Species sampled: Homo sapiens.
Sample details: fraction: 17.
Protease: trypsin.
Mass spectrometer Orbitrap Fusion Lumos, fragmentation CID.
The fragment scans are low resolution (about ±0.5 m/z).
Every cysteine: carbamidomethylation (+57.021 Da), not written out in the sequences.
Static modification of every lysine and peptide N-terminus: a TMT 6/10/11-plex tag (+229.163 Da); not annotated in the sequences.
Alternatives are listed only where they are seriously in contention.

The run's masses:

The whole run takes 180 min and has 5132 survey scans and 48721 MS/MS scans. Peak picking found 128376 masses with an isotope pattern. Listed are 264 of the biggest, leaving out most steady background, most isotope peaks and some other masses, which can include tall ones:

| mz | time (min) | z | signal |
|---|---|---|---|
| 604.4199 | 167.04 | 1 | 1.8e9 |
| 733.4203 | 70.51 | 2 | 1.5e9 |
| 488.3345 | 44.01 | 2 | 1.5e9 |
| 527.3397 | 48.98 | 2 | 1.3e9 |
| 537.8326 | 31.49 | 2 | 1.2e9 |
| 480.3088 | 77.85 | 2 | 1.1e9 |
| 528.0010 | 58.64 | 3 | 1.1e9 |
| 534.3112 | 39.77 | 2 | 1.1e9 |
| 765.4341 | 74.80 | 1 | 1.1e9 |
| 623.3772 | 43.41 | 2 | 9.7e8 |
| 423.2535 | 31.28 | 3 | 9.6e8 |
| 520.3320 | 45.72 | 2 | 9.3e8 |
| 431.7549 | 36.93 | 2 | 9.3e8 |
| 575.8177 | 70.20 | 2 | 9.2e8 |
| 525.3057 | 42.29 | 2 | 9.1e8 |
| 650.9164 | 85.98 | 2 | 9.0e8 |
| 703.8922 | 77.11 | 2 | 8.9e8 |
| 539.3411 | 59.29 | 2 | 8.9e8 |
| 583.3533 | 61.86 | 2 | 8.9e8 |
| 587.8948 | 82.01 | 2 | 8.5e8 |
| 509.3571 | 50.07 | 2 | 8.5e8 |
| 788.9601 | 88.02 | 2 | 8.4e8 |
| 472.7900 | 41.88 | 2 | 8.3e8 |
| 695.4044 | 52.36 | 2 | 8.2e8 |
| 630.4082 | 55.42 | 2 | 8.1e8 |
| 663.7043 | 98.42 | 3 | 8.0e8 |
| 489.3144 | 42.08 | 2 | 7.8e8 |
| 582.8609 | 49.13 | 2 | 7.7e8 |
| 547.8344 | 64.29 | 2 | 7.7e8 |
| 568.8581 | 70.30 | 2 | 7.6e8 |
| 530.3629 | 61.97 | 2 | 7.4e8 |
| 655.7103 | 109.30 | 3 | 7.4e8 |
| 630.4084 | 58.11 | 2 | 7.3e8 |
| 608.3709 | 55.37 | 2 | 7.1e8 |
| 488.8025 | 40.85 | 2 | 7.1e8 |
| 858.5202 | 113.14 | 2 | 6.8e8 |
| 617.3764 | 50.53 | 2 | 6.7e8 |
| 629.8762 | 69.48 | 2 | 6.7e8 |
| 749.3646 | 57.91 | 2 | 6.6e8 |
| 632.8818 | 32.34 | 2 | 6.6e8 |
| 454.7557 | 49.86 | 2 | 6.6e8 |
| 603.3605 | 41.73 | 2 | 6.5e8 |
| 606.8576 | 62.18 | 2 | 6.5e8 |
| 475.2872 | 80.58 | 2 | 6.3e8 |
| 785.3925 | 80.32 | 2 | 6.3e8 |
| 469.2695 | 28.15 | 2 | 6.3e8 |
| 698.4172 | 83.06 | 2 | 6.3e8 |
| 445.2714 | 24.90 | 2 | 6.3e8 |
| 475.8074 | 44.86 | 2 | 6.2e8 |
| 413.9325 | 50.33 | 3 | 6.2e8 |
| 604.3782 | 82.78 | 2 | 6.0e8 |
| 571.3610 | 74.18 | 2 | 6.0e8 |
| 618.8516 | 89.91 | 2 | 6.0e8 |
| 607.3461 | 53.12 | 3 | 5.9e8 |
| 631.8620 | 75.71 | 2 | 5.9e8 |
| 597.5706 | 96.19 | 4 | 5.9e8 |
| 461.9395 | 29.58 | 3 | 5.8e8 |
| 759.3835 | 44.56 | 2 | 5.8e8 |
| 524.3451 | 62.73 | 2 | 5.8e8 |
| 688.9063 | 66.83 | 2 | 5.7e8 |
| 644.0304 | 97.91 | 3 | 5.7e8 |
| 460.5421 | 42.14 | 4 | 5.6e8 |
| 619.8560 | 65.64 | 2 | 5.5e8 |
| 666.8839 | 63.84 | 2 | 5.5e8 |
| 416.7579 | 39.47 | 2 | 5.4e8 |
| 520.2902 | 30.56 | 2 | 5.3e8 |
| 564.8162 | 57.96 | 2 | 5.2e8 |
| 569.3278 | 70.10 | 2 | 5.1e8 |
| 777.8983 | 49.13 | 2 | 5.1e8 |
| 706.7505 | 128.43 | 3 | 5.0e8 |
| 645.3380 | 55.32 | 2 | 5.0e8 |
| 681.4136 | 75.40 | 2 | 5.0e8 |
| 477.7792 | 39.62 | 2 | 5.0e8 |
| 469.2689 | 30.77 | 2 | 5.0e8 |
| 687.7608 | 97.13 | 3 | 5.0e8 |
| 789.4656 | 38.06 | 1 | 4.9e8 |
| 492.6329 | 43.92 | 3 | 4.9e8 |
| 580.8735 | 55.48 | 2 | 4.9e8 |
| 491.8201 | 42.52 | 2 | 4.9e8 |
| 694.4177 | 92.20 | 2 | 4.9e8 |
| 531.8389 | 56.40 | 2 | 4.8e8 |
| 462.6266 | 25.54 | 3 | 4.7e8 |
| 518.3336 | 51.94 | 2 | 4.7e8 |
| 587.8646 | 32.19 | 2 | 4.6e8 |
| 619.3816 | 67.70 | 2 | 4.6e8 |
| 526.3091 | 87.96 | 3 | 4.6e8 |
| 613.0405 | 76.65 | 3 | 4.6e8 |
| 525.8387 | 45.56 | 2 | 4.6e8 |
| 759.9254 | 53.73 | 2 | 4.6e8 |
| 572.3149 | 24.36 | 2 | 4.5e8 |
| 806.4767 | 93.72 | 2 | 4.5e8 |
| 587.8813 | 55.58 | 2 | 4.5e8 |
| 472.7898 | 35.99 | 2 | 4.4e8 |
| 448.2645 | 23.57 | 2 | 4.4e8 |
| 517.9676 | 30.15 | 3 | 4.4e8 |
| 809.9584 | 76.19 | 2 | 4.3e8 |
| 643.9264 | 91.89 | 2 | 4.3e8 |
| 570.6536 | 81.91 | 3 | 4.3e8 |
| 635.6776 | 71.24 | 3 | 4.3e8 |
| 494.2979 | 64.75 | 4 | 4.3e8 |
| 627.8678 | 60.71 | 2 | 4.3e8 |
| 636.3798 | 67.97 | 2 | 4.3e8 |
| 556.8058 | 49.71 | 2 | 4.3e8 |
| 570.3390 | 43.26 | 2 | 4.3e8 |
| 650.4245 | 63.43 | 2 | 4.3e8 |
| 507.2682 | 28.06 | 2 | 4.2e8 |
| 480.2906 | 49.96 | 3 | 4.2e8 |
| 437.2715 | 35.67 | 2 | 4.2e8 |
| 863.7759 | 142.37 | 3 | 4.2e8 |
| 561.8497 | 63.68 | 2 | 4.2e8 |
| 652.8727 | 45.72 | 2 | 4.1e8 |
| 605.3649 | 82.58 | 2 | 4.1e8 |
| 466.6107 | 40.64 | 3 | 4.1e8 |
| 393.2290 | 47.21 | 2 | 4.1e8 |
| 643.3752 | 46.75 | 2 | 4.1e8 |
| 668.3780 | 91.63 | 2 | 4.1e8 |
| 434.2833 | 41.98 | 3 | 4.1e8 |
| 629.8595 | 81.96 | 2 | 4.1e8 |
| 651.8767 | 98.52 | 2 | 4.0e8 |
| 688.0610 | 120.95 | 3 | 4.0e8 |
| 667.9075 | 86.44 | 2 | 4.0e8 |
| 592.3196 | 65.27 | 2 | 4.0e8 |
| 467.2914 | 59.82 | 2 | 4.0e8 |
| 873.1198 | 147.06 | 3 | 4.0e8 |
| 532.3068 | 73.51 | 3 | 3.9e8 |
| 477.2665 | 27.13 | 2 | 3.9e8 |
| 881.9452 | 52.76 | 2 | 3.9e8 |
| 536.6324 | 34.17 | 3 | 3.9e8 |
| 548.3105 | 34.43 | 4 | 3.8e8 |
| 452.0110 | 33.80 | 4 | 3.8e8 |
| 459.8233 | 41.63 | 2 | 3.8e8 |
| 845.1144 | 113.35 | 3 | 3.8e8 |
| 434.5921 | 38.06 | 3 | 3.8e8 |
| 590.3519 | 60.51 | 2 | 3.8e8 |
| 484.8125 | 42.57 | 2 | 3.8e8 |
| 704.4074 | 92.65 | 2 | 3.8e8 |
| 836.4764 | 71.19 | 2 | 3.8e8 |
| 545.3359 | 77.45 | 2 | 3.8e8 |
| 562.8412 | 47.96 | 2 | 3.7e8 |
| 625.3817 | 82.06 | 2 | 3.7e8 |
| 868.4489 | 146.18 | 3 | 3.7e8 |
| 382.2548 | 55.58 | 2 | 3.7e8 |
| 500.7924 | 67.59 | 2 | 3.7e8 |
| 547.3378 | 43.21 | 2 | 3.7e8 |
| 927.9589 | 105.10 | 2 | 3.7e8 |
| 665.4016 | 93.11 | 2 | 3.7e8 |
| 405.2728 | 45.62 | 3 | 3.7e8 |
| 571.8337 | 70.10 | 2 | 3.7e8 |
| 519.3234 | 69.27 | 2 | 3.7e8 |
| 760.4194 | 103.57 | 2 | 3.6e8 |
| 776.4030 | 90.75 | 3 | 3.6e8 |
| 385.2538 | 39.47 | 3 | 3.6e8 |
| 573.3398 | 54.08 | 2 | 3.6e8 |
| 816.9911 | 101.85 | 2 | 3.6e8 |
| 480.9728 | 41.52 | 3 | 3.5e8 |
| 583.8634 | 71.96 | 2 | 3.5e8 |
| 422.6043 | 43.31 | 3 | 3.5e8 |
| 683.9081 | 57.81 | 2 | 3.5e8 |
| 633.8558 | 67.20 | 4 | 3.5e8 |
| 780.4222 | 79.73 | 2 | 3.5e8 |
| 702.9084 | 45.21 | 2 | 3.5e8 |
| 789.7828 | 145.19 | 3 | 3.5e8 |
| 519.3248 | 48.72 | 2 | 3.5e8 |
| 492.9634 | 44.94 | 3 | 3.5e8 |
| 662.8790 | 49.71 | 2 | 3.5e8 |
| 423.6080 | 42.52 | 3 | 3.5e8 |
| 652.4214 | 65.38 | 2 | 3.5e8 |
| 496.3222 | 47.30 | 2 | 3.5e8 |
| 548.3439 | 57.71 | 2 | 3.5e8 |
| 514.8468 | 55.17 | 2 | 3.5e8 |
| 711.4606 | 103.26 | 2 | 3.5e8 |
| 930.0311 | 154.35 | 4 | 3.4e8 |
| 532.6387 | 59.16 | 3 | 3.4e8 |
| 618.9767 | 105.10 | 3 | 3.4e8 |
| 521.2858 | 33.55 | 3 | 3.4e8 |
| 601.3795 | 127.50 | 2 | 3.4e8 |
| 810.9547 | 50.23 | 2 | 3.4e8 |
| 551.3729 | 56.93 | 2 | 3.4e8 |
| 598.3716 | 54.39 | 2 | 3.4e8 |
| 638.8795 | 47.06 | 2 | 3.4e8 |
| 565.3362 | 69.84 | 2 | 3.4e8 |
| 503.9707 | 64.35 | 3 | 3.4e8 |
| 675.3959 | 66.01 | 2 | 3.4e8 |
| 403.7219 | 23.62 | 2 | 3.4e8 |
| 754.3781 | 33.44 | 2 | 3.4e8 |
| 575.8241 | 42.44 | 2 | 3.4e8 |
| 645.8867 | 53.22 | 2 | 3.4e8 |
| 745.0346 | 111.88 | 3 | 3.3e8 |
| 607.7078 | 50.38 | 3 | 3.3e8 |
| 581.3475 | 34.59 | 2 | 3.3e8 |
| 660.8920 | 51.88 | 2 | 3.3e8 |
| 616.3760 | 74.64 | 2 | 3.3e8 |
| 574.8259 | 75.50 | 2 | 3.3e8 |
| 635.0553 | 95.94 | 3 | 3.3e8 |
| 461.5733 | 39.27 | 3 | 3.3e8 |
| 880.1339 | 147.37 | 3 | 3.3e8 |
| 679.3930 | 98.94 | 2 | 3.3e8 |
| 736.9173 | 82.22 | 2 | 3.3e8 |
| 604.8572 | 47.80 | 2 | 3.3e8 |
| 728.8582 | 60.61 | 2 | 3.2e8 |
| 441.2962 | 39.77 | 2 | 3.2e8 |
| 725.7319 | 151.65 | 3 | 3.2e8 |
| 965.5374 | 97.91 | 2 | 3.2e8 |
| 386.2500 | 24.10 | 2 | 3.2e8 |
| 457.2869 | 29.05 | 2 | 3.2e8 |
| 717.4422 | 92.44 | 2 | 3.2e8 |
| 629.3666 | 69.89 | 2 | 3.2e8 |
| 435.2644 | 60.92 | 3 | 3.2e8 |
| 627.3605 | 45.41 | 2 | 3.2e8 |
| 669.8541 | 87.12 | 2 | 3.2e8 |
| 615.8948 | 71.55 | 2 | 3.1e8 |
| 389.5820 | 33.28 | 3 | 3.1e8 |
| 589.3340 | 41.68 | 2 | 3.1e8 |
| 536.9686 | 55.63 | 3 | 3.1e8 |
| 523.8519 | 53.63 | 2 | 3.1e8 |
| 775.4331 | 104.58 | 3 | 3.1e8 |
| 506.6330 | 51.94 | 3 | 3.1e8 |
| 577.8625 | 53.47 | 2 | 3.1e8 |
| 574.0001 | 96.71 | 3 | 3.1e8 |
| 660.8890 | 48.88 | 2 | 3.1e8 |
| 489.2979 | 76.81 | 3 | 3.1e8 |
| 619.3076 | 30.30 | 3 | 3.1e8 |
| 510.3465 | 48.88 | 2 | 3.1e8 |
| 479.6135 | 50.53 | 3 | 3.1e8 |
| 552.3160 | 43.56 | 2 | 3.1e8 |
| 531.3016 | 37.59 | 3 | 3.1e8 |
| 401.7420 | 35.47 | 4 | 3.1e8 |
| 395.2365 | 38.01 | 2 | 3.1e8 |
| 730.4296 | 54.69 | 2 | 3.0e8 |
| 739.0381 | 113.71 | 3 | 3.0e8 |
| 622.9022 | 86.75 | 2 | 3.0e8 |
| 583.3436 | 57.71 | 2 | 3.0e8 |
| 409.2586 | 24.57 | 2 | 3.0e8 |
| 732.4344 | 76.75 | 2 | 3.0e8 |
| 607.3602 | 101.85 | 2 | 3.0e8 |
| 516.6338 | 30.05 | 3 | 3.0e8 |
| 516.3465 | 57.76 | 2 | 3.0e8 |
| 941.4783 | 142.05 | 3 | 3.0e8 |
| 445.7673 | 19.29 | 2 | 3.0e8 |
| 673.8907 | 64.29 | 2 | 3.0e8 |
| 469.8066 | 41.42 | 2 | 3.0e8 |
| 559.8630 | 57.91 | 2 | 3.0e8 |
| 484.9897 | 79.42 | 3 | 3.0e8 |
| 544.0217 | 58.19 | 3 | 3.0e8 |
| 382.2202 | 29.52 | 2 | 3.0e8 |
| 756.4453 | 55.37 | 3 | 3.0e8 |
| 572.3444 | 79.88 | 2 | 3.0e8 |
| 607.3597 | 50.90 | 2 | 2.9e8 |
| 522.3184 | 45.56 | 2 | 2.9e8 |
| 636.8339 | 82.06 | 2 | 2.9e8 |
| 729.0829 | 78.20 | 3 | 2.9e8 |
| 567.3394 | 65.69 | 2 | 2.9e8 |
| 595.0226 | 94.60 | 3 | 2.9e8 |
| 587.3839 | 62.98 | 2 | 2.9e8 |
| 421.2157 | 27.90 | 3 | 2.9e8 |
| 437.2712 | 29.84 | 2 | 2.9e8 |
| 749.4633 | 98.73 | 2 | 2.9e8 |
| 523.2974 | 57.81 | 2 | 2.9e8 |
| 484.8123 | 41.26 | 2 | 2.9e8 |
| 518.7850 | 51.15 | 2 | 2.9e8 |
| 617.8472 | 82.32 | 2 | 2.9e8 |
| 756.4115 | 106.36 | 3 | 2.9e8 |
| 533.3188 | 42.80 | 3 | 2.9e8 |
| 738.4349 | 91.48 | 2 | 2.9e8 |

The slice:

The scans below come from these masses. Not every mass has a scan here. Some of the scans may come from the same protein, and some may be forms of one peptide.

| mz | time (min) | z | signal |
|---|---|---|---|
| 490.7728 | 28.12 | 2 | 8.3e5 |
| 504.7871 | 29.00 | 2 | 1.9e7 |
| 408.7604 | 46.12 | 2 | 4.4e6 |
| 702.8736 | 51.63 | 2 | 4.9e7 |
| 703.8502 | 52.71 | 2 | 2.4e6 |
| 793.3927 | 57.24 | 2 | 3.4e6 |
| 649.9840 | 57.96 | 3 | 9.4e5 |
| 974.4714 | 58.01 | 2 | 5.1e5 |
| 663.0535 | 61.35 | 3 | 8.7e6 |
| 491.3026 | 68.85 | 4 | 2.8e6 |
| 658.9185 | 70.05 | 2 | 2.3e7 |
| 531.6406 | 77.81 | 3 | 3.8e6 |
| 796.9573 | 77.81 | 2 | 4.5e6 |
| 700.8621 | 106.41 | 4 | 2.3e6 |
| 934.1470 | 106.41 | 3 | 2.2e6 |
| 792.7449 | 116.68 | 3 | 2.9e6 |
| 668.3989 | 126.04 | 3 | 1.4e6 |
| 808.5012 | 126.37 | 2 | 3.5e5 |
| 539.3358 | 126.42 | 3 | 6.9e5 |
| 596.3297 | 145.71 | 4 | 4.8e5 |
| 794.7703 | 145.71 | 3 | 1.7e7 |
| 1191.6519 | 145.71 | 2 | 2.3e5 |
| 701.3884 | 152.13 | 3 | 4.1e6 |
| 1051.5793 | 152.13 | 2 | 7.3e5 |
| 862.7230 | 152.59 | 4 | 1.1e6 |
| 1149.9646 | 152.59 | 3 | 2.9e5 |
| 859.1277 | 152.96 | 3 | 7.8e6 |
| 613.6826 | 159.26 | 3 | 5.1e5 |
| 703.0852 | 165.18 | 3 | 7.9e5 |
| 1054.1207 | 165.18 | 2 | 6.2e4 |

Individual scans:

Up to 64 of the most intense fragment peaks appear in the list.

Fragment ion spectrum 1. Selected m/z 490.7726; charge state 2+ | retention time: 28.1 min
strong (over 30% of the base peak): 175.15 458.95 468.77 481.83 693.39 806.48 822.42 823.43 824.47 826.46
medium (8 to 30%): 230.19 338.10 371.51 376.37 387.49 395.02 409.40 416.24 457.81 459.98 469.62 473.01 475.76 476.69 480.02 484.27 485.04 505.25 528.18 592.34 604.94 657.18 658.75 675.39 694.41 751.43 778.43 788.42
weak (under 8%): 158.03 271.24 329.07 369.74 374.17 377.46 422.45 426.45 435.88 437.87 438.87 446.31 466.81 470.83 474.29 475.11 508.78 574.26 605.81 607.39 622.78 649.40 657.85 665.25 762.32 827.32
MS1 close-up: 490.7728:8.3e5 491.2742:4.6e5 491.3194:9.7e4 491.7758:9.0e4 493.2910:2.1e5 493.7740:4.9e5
Plausible peptides: {"GSMSTLR": "secure, 99%"}
From: Arginine-glutamic acid dipeptide repeats protein (RERE, Q9P2R6)
Peak labels:
- 158.03: y1-NH3+
- 175.15: y1+
- 271.24: y2-NH3+
- 374.17: b2+
- 481.83: precursor-H2O++
- 505.25: b3+
- 574.26: b4-H2O+
- 592.34: b4+
- 607.39: y5+
- 675.39: b5-H2O+
- 693.39: b5+
- 694.41: y6+
- 778.43: a6+
- 788.42: b6-H2O+
- 806.48: b6+

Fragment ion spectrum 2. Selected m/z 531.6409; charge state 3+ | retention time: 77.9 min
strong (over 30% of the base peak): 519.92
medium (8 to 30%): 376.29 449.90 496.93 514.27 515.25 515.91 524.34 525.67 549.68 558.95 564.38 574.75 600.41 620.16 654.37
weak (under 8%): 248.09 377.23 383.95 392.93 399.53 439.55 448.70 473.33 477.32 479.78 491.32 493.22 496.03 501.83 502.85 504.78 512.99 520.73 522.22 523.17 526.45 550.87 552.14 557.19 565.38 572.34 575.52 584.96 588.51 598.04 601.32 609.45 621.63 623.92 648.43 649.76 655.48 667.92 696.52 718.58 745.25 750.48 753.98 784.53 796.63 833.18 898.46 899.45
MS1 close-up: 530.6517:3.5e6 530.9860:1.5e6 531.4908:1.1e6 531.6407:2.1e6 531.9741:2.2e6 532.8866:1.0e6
Plausible peptides: {"AGAIIENMSTK": "probable, 90%"}
From: Protein wntless homolog (WLS, Q5T9L3)
Peak labels:
- 376.29: y1+
- 377.23: y1+ isotope
- 449.90: b7++
- 477.32: y2+
- 514.27: a4+
- 515.25: b8++
- 524.34: b4-H2O+
- 525.67: precursor-H2O+++
- 558.95: b9++
- 564.38: y3+
- 565.38: y3+ isotope
- 600.41: b10-H2O++
- 784.53: b6+
- 898.46: b7+
- 899.45: b7+ isotope

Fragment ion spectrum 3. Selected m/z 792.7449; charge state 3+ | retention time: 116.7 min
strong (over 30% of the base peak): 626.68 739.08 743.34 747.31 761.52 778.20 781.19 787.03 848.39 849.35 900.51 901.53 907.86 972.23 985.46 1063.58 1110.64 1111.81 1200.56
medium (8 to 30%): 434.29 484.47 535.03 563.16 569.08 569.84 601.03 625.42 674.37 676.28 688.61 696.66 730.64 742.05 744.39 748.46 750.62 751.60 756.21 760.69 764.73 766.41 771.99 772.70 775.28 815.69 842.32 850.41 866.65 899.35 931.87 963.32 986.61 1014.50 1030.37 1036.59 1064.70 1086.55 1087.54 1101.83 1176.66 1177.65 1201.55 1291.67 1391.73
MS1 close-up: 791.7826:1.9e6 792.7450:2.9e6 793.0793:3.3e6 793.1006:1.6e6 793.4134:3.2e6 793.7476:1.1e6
Plausible peptides: {"DTPMLLYLNTHTALEQMR": "secure, 99%"}
From: Polyribonucleotide 5'-hydroxyl-kinase Clp1 (CLP1, Q92989)
Peak labels:
- 434.29: y3+
- 563.16: y4+
- 601.03: y10++
- 674.37: b4+
- 676.28: y5+
- 696.66: b10++
- 739.08: y12++
- 747.31: y6+
- 748.46: y6+ isotope
- 787.03: precursor-H2O+++
- 815.69: b12++
- 848.39: y7+
- 849.35: y7+ isotope
- 900.51: b6+
- 901.53: b6+ isotope
- 907.86: b14++
- 972.23: b15++
- 985.46: y8+
- 986.61: y8+ isotope
- 1063.58: b7+
- 1064.70: b7+ isotope
- 1086.55: y9+
- 1087.54: y9+ isotope
- 1101.83: b17++
- 1176.66: b8+
- 1177.65: b8+ isotope
- 1200.56: y10+
- 1201.55: y10+ isotope
- 1391.73: b10+

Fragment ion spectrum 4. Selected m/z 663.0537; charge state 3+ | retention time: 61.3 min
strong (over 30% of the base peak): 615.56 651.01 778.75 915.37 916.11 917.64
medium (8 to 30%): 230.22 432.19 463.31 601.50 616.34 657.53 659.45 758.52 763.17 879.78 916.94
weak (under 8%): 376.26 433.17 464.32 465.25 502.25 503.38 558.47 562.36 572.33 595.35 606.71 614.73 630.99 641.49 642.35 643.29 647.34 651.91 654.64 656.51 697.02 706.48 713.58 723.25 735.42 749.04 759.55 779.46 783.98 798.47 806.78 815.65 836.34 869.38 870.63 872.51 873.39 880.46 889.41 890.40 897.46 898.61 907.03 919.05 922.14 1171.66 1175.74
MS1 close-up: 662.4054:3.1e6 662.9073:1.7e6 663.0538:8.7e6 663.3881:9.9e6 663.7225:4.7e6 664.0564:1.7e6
Plausible peptides: {"SDYYNKVPVSK": "secure, 99%"}
From: Protein polybromo-1 (PBRM1, Q86U86)
Peak labels:
- 376.26: y1+
- 432.19: b2+
- 433.17: b2+ isotope
- 463.31: y2+
- 464.32: y2+ isotope
- 558.47: y6++
- 562.36: y3+
- 595.35: b3+
- 615.56: y7++ or b6++
- 641.49: y4-H2O+
- 642.35: y4-H2O+ isotope
- 659.45: y4+
- 697.02: y8++
- 713.58: b8++
- 758.52: y5+
- 759.55: y5+ isotope
- 763.17: b9++
- 778.75: y9++
- 872.51: b5+
- 873.39: b5+ isotope

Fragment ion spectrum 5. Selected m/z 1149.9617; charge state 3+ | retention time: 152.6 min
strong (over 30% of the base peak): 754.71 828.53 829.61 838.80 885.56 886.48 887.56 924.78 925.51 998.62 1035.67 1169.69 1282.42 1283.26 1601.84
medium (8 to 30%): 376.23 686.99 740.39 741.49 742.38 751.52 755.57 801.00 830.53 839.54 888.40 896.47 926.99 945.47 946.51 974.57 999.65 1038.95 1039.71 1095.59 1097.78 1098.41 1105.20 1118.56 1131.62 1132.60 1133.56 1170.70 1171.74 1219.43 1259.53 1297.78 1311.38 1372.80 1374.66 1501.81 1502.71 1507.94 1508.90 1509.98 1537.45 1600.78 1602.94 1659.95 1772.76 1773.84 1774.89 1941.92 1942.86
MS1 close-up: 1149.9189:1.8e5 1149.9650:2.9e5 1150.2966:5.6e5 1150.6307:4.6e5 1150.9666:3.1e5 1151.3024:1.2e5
Plausible peptides: {"SALGAMGQWQLEVGDPAPLGAGNLGPELIK": "secure, 99%"}
From: Protein DPCD (DPCD, Q9BVM2)
Peak labels:
- 376.23: y1+
- 686.99: b11++
- 751.52: b12++
- 754.71: y13++
- 801.00: b13++
- 828.53: y5+
- 838.80: y15++
- 885.56: y6+
- 886.48: y6+ isotope
- 896.47: y16++
- 924.78: y17++
- 945.47: b8+
- 946.51: b8+ isotope
- 998.62: y7+
- 999.65: y7+ isotope
- 1038.95: y19++
- 1131.62: b9+
- 1132.60: b9+ isotope
- 1169.69: y9+
- 1170.70: y9+ isotope
- 1259.53: b10+
- 1282.42: b24++
- 1297.78: y11+
- 1372.80: b11+
- 1501.81: b12+
- 1507.94: y13+
- 1508.90: y13+ isotope
- 1600.78: b13+
- 1601.84: b13+ isotope
- 1772.76: b15+

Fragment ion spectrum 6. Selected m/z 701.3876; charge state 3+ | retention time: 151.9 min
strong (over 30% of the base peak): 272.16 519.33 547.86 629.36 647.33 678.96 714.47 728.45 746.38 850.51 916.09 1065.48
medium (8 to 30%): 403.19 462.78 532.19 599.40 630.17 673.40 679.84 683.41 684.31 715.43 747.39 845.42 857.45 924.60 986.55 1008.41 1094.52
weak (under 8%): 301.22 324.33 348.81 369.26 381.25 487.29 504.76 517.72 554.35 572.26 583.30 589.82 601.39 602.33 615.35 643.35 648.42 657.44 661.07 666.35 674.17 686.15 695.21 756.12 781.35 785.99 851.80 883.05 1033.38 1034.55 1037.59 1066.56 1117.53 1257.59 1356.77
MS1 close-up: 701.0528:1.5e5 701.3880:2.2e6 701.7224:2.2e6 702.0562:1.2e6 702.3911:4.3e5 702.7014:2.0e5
Plausible peptides: {"AQATIPLLGYVVDEMPR": "secure, 99%"}
From: FYVE, RhoGEF and PH domain-containing protein 4 (FGD4, Q96M96)
Peak labels:
- 272.16: y2+
- 301.22: b1+
- 324.33: y5++
- 403.19: y3+
- 462.78: b7++
- 504.76: y8++
- 519.33: b8++
- 532.19: y4+
- 547.86: b9++
- 583.30: b4-H2O+
- 589.82: y10++
- 601.39: b4+
- 629.36: b10++
- 647.33: y5+
- 648.42: y5+ isotope
- 678.96: b11++
- 714.47: b5+
- 715.43: b5+ isotope
- 728.45: b12++
- 746.38: y6+
- 747.39: y6+ isotope
- 785.99: b13++
- 845.42: y7+
- 850.51: b14++
- 916.09: b15++
- 924.60: b7+
- 1008.41: y8+
- 1037.59: b8+
- 1065.48: y9+
- 1066.56: y9+ isotope
- 1356.77: b11+

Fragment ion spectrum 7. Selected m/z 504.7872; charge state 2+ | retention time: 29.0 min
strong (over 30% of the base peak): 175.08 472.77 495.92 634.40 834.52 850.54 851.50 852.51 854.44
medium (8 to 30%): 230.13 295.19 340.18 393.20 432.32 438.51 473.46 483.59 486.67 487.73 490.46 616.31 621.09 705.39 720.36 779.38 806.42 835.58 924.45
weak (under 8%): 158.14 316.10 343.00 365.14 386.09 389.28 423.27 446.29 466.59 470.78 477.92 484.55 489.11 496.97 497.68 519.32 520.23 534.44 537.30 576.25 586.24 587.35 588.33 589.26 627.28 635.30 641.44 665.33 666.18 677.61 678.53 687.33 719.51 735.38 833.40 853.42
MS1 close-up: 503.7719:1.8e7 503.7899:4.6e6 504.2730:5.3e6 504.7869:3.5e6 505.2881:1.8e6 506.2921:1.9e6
Plausible peptides: {"IESGAFR": "favoured, 80%", "LTGDAFR": "outside chance, 5%"}
From: SLIT and NTRK-like protein 3 (SLITRK3, O94933), if the peptide is right
Peak labels (first sequence):
- 158.14: y1-NH3+
- 175.08: y1+
- 393.20: y3+
- 495.92: precursor-H2O++
- 519.32: y5-H2O+
- 520.23: y5-NH3+
- 537.30: y5+
- 588.33: a4+
- 616.31: b4+
- 687.33: b5+
- 806.42: a6+
- 834.52: b6+
- 835.58: b6+ isotope

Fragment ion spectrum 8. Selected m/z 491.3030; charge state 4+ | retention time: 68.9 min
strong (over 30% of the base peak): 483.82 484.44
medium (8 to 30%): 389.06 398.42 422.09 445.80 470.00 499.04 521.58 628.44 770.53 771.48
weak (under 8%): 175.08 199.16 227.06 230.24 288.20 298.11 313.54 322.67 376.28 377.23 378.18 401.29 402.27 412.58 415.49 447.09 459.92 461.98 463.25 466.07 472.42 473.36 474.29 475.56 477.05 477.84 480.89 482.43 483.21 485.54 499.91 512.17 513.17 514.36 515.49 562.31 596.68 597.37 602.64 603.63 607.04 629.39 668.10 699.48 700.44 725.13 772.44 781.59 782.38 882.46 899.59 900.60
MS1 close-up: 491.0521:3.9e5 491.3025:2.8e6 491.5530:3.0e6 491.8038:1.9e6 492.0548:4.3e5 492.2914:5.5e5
Plausible peptides: {"IEKHPEAANLLLR": "secure, 99%"}
From: Transcription termination factor 3, mitochondrial (MTERF3, Q96E29)
Peak labels:
- 288.20: y2+
- 398.42: b6+++
- 401.29: y3+
- 402.27: y3+ isotope
- 422.09: b7+++
- 445.80: b8+++
- 472.42: b2+
- 483.82: b4++ or b9+++
- 499.04: y9++
- 514.36: y4+
- 521.58: b10+++
- 628.44: y5+
- 629.39: y5+ isotope
- 668.10: b8++
- 699.48: y6+
- 725.13: b9++
- 770.53: y7+
- 771.48: y7+ isotope
- 781.59: b10++
- 899.59: y8+
- 900.60: y8+ isotope

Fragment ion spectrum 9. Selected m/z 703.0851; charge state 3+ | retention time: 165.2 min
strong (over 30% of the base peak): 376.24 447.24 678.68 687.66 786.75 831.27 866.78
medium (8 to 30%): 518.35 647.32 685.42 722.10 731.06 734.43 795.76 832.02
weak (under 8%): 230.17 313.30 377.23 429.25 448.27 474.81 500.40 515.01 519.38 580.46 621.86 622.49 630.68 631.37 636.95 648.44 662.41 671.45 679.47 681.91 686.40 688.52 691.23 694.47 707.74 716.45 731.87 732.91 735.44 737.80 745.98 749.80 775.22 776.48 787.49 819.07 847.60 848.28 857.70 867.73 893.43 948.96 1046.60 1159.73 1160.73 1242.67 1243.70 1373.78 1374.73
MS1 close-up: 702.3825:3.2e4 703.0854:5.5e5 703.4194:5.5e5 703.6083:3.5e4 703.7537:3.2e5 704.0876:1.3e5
Plausible peptides: {"LGALLDSFITISEAAK": "secure, 99%"}
From: Protein CUSTOS (CUSTOS, Q96C57)
Peak labels:
- 376.24: y1+
- 377.23: y1+ isotope
- 429.25: y2-H2O+
- 447.24: y2+
- 448.27: y2+ isotope
- 500.40: y3-H2O+
- 518.35: y3+
- 519.38: y3+ isotope
- 580.46: b9++
- 621.86: b10-H2O++
- 647.32: y4+
- 678.68: b11-H2O++
- 687.66: b11++
- 716.45: y5-H2O+
- 722.10: b12-H2O++
- 731.06: b12++
- 734.43: y5+
- 735.44: y5+ isotope
- 786.75: b13-H2O++
- 795.76: b13++
- 819.07: y13++
- 831.27: b14++
- 847.60: y6+
- 866.78: b15++
- 1046.60: b8+
- 1159.73: b9+
- 1373.78: b11+
- 1374.73: b11+ isotope

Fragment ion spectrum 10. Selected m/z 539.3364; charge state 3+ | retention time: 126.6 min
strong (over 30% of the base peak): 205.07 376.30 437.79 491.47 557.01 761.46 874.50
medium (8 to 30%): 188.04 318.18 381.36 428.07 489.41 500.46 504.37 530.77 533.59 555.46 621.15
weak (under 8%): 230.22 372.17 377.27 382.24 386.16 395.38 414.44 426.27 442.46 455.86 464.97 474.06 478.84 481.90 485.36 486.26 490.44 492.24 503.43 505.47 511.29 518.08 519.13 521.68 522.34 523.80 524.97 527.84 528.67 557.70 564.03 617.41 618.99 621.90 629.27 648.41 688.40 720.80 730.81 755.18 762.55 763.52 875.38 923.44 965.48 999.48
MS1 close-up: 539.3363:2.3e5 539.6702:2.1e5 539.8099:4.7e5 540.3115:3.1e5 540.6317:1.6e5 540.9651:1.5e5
Plausible peptides: {"WAQVLTALQK": "probable, 90%"}
From: TBC1 domain family member 14 (TBC1D14, Q9P2M4)
Peak labels:
- 376.30: y1+
- 377.27: y1+ isotope
- 395.38: y5++
- 491.47: b7-H2O++
- 500.46: b7++
- 504.37: y2+
- 505.47: y2+ isotope
- 533.59: precursor-H2O+++
- 557.01: b8++
- 617.41: y3+
- 621.15: b9++
- 688.40: y4+
- 999.48: b7+

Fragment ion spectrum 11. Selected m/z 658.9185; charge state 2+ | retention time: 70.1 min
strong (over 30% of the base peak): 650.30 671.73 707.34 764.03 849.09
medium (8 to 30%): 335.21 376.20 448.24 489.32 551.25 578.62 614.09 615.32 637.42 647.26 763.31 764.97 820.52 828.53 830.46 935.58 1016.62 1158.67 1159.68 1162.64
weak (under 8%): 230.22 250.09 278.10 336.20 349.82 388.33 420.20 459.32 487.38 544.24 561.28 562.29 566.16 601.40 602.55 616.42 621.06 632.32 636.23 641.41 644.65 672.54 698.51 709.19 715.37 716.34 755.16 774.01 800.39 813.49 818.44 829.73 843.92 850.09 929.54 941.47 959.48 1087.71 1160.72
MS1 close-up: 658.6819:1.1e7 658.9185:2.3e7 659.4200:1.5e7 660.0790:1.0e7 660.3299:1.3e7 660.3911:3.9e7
Plausible peptides: {"ASVNNLLK": "secure, 99%"}
From: Spectrin alpha chain, non-erythrocytic 1 (SPTAN1, Q13813) (or a close relative)
Peak labels:
- 376.20: y1+
- 388.33: b2+
- 459.32: a3+
- 487.38: b3+
- 489.32: y2+
- 601.40: b4+
- 602.55: y3+
- 650.30: precursor-H2O++
- 715.37: b5+
- 716.34: b5+ isotope
- 813.49: y5-NH3+
- 828.53: b6+
- 829.73: b6+ isotope
- 830.46: y5+
- 929.54: y6+
- 941.47: b7+
- 1016.62: y7+

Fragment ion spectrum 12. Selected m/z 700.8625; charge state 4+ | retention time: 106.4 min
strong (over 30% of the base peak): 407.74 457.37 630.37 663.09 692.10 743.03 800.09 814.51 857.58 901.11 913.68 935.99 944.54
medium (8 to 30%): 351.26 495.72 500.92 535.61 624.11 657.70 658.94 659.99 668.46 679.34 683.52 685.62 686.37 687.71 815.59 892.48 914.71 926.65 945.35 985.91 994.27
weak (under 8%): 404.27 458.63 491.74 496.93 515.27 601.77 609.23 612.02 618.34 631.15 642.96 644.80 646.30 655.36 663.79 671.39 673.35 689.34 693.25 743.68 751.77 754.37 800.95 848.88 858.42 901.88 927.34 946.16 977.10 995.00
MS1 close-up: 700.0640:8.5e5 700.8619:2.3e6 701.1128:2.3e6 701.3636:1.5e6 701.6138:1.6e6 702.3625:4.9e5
Plausible peptides: {"VVSWLVSSDNPQPEMAPPVHEPR": "probable, 90%"}
From: Segment polarity protein dishevelled homolog DVL-2 (DVL2, O14641)
Peak labels:
- 495.72: y13+++
- 500.92: b7++
- 515.27: b3+
- 630.37: y11++
- 663.09: y18+++
- 683.52: b4-H2O+
- 743.03: y13++
- 800.09: y14++
- 814.51: b5+
- 815.59: b5+ isotope
- 857.58: y15++
- 901.11: y16++
- 913.68: b6+
- 914.71: b6+ isotope
- 944.54: y17++
- 994.27: y18++

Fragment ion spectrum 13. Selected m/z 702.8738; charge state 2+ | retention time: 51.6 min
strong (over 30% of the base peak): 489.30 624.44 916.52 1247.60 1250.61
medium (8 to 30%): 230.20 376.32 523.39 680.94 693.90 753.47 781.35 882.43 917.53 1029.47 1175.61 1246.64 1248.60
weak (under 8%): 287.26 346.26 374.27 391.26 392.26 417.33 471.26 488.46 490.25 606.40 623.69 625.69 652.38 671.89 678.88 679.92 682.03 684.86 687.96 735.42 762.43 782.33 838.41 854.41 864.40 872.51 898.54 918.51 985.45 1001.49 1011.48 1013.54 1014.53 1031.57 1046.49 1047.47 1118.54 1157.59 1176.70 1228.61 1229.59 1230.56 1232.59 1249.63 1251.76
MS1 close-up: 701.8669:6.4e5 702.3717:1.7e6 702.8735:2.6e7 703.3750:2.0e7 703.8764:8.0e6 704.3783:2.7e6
Plausible peptides: {"GSDYETFK": "secure, 99%"}
From: All-trans-retinol 13,14-reductase (RETSAT, Q6NUM9)
Peak labels:
- 287.26: b1+
- 346.26: a2+
- 374.27: b2+
- 376.32: y1+
- 471.26: b3-H2O+
- 489.30: b3+
- 490.25: b3+ isotope
- 523.39: y2+
- 624.44: y3+
- 652.38: b4+
- 693.90: precursor-H2O++
- 735.42: y4-H2O+
- 753.47: y4+
- 781.35: b5+
- 782.33: b5+ isotope
- 854.41: a6+
- 864.40: b6-H2O+
- 882.43: b6+
- 898.54: y5-H2O+
- 916.52: y5+
- 917.53: y5+ isotope
- 1001.49: a7+
- 1011.48: b7-H2O+
- 1013.54: y6-H2O+
- 1029.47: b7+
- 1031.57: y6+
- 1118.54: y7+

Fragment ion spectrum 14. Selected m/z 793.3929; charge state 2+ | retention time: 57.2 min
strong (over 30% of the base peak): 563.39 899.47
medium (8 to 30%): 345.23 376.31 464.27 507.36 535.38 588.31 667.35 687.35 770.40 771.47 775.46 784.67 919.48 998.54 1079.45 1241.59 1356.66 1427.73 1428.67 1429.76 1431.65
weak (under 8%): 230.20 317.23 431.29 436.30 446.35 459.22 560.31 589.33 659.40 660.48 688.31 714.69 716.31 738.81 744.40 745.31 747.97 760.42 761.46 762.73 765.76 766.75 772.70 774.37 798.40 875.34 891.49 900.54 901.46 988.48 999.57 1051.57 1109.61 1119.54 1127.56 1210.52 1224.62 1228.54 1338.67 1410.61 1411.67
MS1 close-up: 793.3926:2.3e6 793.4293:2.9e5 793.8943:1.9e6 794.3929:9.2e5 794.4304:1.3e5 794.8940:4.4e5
Plausible peptides: {"DNEVTMCMK": "secure, 99%"}
From: FYVE, RhoGEF and PH domain-containing protein 4 (FGD4, Q96M96)
Peak labels:
- 317.23: a1+
- 345.23: b1+
- 376.31: y1+
- 431.29: a2+
- 459.22: b2+
- 507.36: y2+
- 560.31: a3+
- 588.31: b3+
- 589.33: b3+ isotope
- 659.40: a4+
- 667.35: y3+
- 687.35: b4+
- 688.31: b4+ isotope
- 760.42: a5+
- 770.40: b5-H2O+
- 771.47: b5-NH3+
- 784.67: precursor-H2O++
- 798.40: y4+
- 899.47: y5+
- 900.54: y5+ isotope
- 901.46: b6-H2O+
- 919.48: b6+
- 998.54: y6+
- 999.57: y6+ isotope
- 1051.57: a7+
- 1079.45: b7+
- 1109.61: y7-H2O+
- 1127.56: y7+
- 1210.52: b8+
- 1241.59: y8+

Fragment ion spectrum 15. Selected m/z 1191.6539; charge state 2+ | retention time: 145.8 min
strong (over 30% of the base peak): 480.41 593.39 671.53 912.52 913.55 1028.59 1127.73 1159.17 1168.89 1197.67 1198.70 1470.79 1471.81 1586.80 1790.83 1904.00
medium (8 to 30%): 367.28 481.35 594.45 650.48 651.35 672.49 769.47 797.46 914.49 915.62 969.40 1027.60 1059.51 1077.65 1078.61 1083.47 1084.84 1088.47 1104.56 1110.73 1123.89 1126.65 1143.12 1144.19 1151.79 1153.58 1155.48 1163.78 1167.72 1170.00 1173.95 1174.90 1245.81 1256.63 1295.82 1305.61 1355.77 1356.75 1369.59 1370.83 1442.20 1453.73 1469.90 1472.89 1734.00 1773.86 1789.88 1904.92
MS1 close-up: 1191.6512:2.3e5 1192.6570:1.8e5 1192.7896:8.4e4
Plausible peptides: {"HILGFDTGDAVLNEAAQILR": "secure, 99%"}
From: RNA transcription, translation and transport factor protein (RTRAF, Q9Y224)
Peak labels:
- 367.28: b1+
- 480.41: b2+
- 481.35: b2+ isotope
- 593.39: b3+
- 594.45: b3+ isotope
- 650.48: b4+
- 651.35: b4+ isotope
- 671.53: y6+
- 672.49: y6+ isotope
- 769.47: a5+
- 797.46: b5+
- 912.52: b6+
- 914.49: y8+
- 915.62: y8+ isotope
- 1027.60: y9+
- 1104.56: b19++
- 1126.65: y10+
- 1167.72: b9-H2O+
- 1197.67: y11+
- 1256.63: b10+
- 1355.77: b11+
- 1369.59: y13+
- 1453.73: y14-NH3+
- 1470.79: y14+
- 1789.88: y17+

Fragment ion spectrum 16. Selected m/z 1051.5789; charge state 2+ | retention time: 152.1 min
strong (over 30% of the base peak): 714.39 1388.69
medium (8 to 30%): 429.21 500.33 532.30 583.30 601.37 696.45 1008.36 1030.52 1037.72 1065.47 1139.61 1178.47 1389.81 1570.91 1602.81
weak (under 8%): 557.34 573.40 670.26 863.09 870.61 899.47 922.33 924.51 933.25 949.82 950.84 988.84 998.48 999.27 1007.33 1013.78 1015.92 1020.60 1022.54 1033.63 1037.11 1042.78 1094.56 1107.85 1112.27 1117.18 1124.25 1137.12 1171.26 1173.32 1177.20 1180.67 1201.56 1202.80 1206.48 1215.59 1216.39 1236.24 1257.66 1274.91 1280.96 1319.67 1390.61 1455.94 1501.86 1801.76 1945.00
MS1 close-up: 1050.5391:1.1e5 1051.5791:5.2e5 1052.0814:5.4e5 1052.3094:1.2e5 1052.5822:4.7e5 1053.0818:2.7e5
The same neutral mass as scan 6, at another charge and at about the same time. Recurring here: scan 6's b4+, b5+, b7+, b8+, y4+, y8+ and y9+.
Plausible peptides: {"AQATIPLLGYVVDEMPR": "secure, 99%"}
From: FYVE, RhoGEF and PH domain-containing protein 4 (FGD4, Q96M96)
Peak labels:
- 429.21: b2+
- 500.33: b3+
- 532.30: y4+
- 573.40: a4+
- 583.30: b4-H2O+
- 601.37: b4+
- 696.45: b5-H2O+
- 714.39: b5+
- 924.51: b7+
- 1008.36: y8+
- 1020.60: b8-NH3+
- 1037.72: b8+
- 1065.47: y9+
- 1094.56: b9+
- 1178.47: y10+
- 1257.66: b10+
- 1388.69: y12+
- 1389.81: y12+ isotope
- 1455.94: b12+
- 1501.86: y13+
- 1570.91: b13+
- 1602.81: y14+

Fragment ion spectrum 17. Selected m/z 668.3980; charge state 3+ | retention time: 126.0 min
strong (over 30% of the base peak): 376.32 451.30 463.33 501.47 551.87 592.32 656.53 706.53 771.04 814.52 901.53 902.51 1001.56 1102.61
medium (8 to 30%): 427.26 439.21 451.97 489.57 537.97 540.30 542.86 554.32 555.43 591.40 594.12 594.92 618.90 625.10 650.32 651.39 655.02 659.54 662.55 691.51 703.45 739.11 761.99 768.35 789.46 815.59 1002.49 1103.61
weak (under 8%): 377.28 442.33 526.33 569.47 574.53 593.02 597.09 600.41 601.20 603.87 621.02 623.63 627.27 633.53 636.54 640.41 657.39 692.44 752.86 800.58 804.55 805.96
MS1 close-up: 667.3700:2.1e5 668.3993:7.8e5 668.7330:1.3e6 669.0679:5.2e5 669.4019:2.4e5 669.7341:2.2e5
Plausible peptides: {"FEPSVIVTPLVESK": "secure, 99%"}
From: CASP8-associated protein 2 (CASP8AP2, Q9UKL3)
Peak labels:
- 376.32: y1+
- 451.30: y6++
- 463.33: y2+
- 501.47: b7++
- 591.40: b9-H2O++
- 592.32: y3+
- 600.41: b9++
- 662.55: precursor-H2O+++
- 691.51: y4+
- 692.44: y4+ isotope
- 706.53: b11++
- 761.99: b12-H2O++
- 771.04: b12++
- 789.46: b5+
- 804.55: y5+
- 901.53: y6+
- 1001.56: b7+
- 1002.49: b7+ isotope
- 1102.61: b8+
- 1103.61: b8+ isotope

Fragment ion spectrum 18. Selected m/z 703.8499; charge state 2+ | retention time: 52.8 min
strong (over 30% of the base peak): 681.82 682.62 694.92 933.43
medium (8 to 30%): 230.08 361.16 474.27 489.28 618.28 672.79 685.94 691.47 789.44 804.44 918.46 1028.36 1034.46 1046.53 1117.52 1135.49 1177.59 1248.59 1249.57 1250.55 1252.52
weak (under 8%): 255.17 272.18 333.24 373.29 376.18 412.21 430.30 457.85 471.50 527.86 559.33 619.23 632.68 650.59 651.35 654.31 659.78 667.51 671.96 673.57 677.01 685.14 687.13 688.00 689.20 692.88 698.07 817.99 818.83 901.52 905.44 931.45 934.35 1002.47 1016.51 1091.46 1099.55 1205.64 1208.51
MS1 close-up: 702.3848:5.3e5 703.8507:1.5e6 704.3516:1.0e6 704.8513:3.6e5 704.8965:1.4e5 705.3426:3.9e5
Plausible peptides: {"MQEWETTPR": "secure, 99%"}
From: FYVE, RhoGEF and PH domain-containing protein 4 (FGD4, Q96M96)
Peak labels:
- 255.17: y2-NH3+
- 272.18: y2+
- 333.24: a1+
- 361.16: b1+
- 373.29: y3+
- 474.27: y4+
- 489.28: b2+
- 618.28: b3+
- 619.23: b3+ isotope
- 694.92: precursor-H2O++
- 789.44: y6+
- 804.44: b4+
- 905.44: a5+
- 918.46: y7+
- 933.43: b5+
- 934.35: b5+ isotope
- 1016.51: b6-H2O+
- 1034.46: b6+
- 1046.53: y8+
- 1117.52: b7-H2O+
- 1135.49: b7+

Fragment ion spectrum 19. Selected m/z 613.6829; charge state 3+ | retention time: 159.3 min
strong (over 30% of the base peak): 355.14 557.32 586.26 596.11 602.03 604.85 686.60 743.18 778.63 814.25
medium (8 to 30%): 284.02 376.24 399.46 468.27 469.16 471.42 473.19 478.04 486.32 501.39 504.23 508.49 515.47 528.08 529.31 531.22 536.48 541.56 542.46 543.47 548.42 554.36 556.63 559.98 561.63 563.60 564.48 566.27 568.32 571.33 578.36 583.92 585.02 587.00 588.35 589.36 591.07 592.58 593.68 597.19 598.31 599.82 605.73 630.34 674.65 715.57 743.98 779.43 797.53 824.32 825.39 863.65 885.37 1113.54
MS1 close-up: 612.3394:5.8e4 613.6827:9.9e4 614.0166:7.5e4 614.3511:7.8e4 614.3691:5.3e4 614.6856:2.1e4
Plausible peptides: {"IAALQAFADQLIAAGH": "probable, 85%"}
From: Spectrin alpha chain, non-erythrocytic 1 (SPTAN1, Q13813)
Peak labels:
- 284.02: y3+
- 355.14: y4+
- 468.27: y5+
- 508.49: b8++
- 557.32: y11++
- 686.60: b11++
- 743.18: b12++
- 778.63: b13++
- 797.53: b6+
- 814.25: b14++
- 824.32: y8+
- 1113.54: y11+

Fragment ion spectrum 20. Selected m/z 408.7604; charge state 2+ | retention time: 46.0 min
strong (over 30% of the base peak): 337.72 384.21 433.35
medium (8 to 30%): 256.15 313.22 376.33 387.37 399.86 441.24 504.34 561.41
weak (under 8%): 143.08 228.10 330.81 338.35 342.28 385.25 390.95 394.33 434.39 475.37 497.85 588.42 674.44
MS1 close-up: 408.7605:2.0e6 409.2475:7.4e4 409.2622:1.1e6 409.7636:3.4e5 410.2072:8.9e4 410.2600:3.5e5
Plausible peptides: unidentified

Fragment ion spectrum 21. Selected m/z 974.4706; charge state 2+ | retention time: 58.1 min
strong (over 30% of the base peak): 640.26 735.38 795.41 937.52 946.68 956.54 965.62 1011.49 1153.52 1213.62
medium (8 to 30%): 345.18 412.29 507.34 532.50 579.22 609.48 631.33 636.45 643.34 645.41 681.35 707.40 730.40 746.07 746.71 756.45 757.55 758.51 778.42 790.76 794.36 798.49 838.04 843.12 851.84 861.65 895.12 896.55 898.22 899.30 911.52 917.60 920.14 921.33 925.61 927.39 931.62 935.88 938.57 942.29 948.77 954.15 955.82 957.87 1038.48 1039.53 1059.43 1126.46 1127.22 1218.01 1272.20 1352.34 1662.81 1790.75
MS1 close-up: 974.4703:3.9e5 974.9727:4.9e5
Plausible peptides: {"DFSGVSDTDNSSMK": "secure, 99%"}
From: BLOC-2 complex member HPS5 (HPS5, Q9UPZ3)
Peak labels:
- 345.18: b1+
- 507.34: y2+
- 579.22: b3+
- 636.45: b4+
- 681.35: y4+
- 707.40: a5+
- 735.38: b5+
- 778.42: y5-NH3+
- 794.36: a6+
- 795.41: y5+
- 937.52: b7+
- 938.57: b7+ isotope
- 965.62: precursor-H2O++
- 1011.49: y7+
- 1038.48: b8+
- 1039.53: b8+ isotope
- 1126.46: y8+
- 1153.52: b9+
- 1213.62: y9+

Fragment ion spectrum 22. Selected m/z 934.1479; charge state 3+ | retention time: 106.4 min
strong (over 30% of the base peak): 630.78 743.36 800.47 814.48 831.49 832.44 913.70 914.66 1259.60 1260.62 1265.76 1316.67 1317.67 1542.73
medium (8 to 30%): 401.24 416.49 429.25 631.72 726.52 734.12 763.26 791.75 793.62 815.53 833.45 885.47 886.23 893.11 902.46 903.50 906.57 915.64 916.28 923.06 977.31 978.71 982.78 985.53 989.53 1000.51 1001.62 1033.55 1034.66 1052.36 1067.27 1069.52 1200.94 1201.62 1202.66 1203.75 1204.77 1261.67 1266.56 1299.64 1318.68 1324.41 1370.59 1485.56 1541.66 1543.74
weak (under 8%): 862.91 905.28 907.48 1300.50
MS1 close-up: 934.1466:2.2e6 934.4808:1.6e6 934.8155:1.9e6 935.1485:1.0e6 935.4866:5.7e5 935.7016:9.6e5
The same neutral mass as scan 12, at another charge and at about the same time. The peaks in common include that scan's b5+, b6+, y11++ and y13++.
Plausible peptides: {"VVSWLVSSDNPQPEMAPPVHEPR": "secure, 99%"}
From: Segment polarity protein dishevelled homolog DVL-2 (DVL2, O14641)
Peak labels:
- 401.24: y3+
- 416.49: y7++
- 630.78: y11++
- 743.36: y13++
- 814.48: b5+
- 815.53: b5+ isotope
- 831.49: y7+
- 832.44: y7+ isotope
- 885.47: y8-NH3+
- 902.46: y8+
- 913.70: b6+
- 914.66: b6+ isotope
- 1000.51: b7+
- 1033.55: y9+
- 1069.52: b8-H2O+
- 1200.94: b20++
- 1202.66: b9+
- 1203.75: b9+ isotope
- 1259.60: y11+
- 1299.64: b10-NH3+
- 1300.50: b10-NH3+ isotope
- 1316.67: b10+
- 1370.59: y12-NH3+
- 1541.66: b12+

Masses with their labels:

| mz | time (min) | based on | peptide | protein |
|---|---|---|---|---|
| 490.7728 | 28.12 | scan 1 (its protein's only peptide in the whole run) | GSMSTLR | RERE (rests on one peptide) |
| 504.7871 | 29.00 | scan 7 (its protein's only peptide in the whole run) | IESGAFR (uncertain) | SLITRK3, if the peptide is right (rests on one peptide) |
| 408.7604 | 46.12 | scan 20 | unknown | - |
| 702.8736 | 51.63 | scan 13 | GSDYETFK | RETSAT |
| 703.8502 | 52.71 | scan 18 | MQEWETTPR | FGD4 |
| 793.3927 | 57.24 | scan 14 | DNEVTMCMK | FGD4 |
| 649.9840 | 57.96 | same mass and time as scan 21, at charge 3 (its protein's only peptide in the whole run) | DFSGVSDTDNSSMK | HPS5 (rests on one peptide) |
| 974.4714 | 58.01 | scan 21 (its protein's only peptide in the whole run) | DFSGVSDTDNSSMK | HPS5 (rests on one peptide) |
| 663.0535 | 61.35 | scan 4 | SDYYNKVPVSK | PBRM1 |
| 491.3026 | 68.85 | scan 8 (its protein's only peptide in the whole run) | IEKHPEAANLLLR | MTERF3 (rests on one peptide) |
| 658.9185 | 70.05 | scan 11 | ASVNNLLK | SPTAN1 (or a close relative) |
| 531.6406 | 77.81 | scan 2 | AGAIIENMSTK | WLS |
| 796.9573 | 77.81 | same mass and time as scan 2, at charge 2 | AGAIIENMSTK | WLS |
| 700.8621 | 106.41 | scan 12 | VVSWLVSSDNPQPEMAPPVHEPR | DVL2 |
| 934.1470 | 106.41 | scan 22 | VVSWLVSSDNPQPEMAPPVHEPR | DVL2 |
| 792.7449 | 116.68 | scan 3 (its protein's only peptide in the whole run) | DTPMLLYLNTHTALEQMR | CLP1 (rests on one peptide) |
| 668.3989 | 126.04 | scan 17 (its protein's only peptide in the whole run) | FEPSVIVTPLVESK | CASP8AP2 (rests on one peptide) |
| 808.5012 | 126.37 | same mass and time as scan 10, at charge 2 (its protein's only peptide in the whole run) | WAQVLTALQK | TBC1D14 (rests on one peptide) |
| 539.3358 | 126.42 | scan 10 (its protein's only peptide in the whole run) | WAQVLTALQK | TBC1D14 (rests on one peptide) |
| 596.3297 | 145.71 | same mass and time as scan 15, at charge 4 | HILGFDTGDAVLNEAAQILR | RTRAF |
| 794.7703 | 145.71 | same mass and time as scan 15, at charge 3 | HILGFDTGDAVLNEAAQILR | RTRAF |
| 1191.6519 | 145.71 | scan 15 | HILGFDTGDAVLNEAAQILR | RTRAF |
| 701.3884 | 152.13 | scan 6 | AQATIPLLGYVVDEMPR | FGD4 |
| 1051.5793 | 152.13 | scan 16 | AQATIPLLGYVVDEMPR | FGD4 |
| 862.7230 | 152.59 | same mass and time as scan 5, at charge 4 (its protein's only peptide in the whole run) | SALGAMGQWQLEVGDPAPLGAGNLGPELIK | DPCD (rests on one peptide) |
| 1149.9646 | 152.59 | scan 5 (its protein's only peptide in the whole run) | SALGAMGQWQLEVGDPAPLGAGNLGPELIK | DPCD (rests on one peptide) |
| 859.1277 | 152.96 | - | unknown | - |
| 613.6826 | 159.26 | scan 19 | IAALQAFADQLIAAGH | SPTAN1 |
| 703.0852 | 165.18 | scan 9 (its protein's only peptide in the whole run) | LGALLDSFITISEAAK | CUSTOS (rests on one peptide) |
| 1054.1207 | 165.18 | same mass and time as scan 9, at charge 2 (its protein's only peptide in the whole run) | LGALLDSFITISEAAK | CUSTOS (rests on one peptide) |

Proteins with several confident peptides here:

- Scans 6, 14, 16 and 18: 3 peptides of FYVE, RhoGEF and PH domain-containing protein 4 (FGD4, Q96M96). These scans cover residues 276-284, 559-567 and 685-701 of its 766 residues.
- Scans 11 and 19: 2 peptides of Spectrin alpha chain, non-erythrocytic 1 (SPTAN1, Q13813). These scans cover residues 1501-1516 and 1691-1698 of its 2472 residues. 1 of the peptides could also come from a close relative.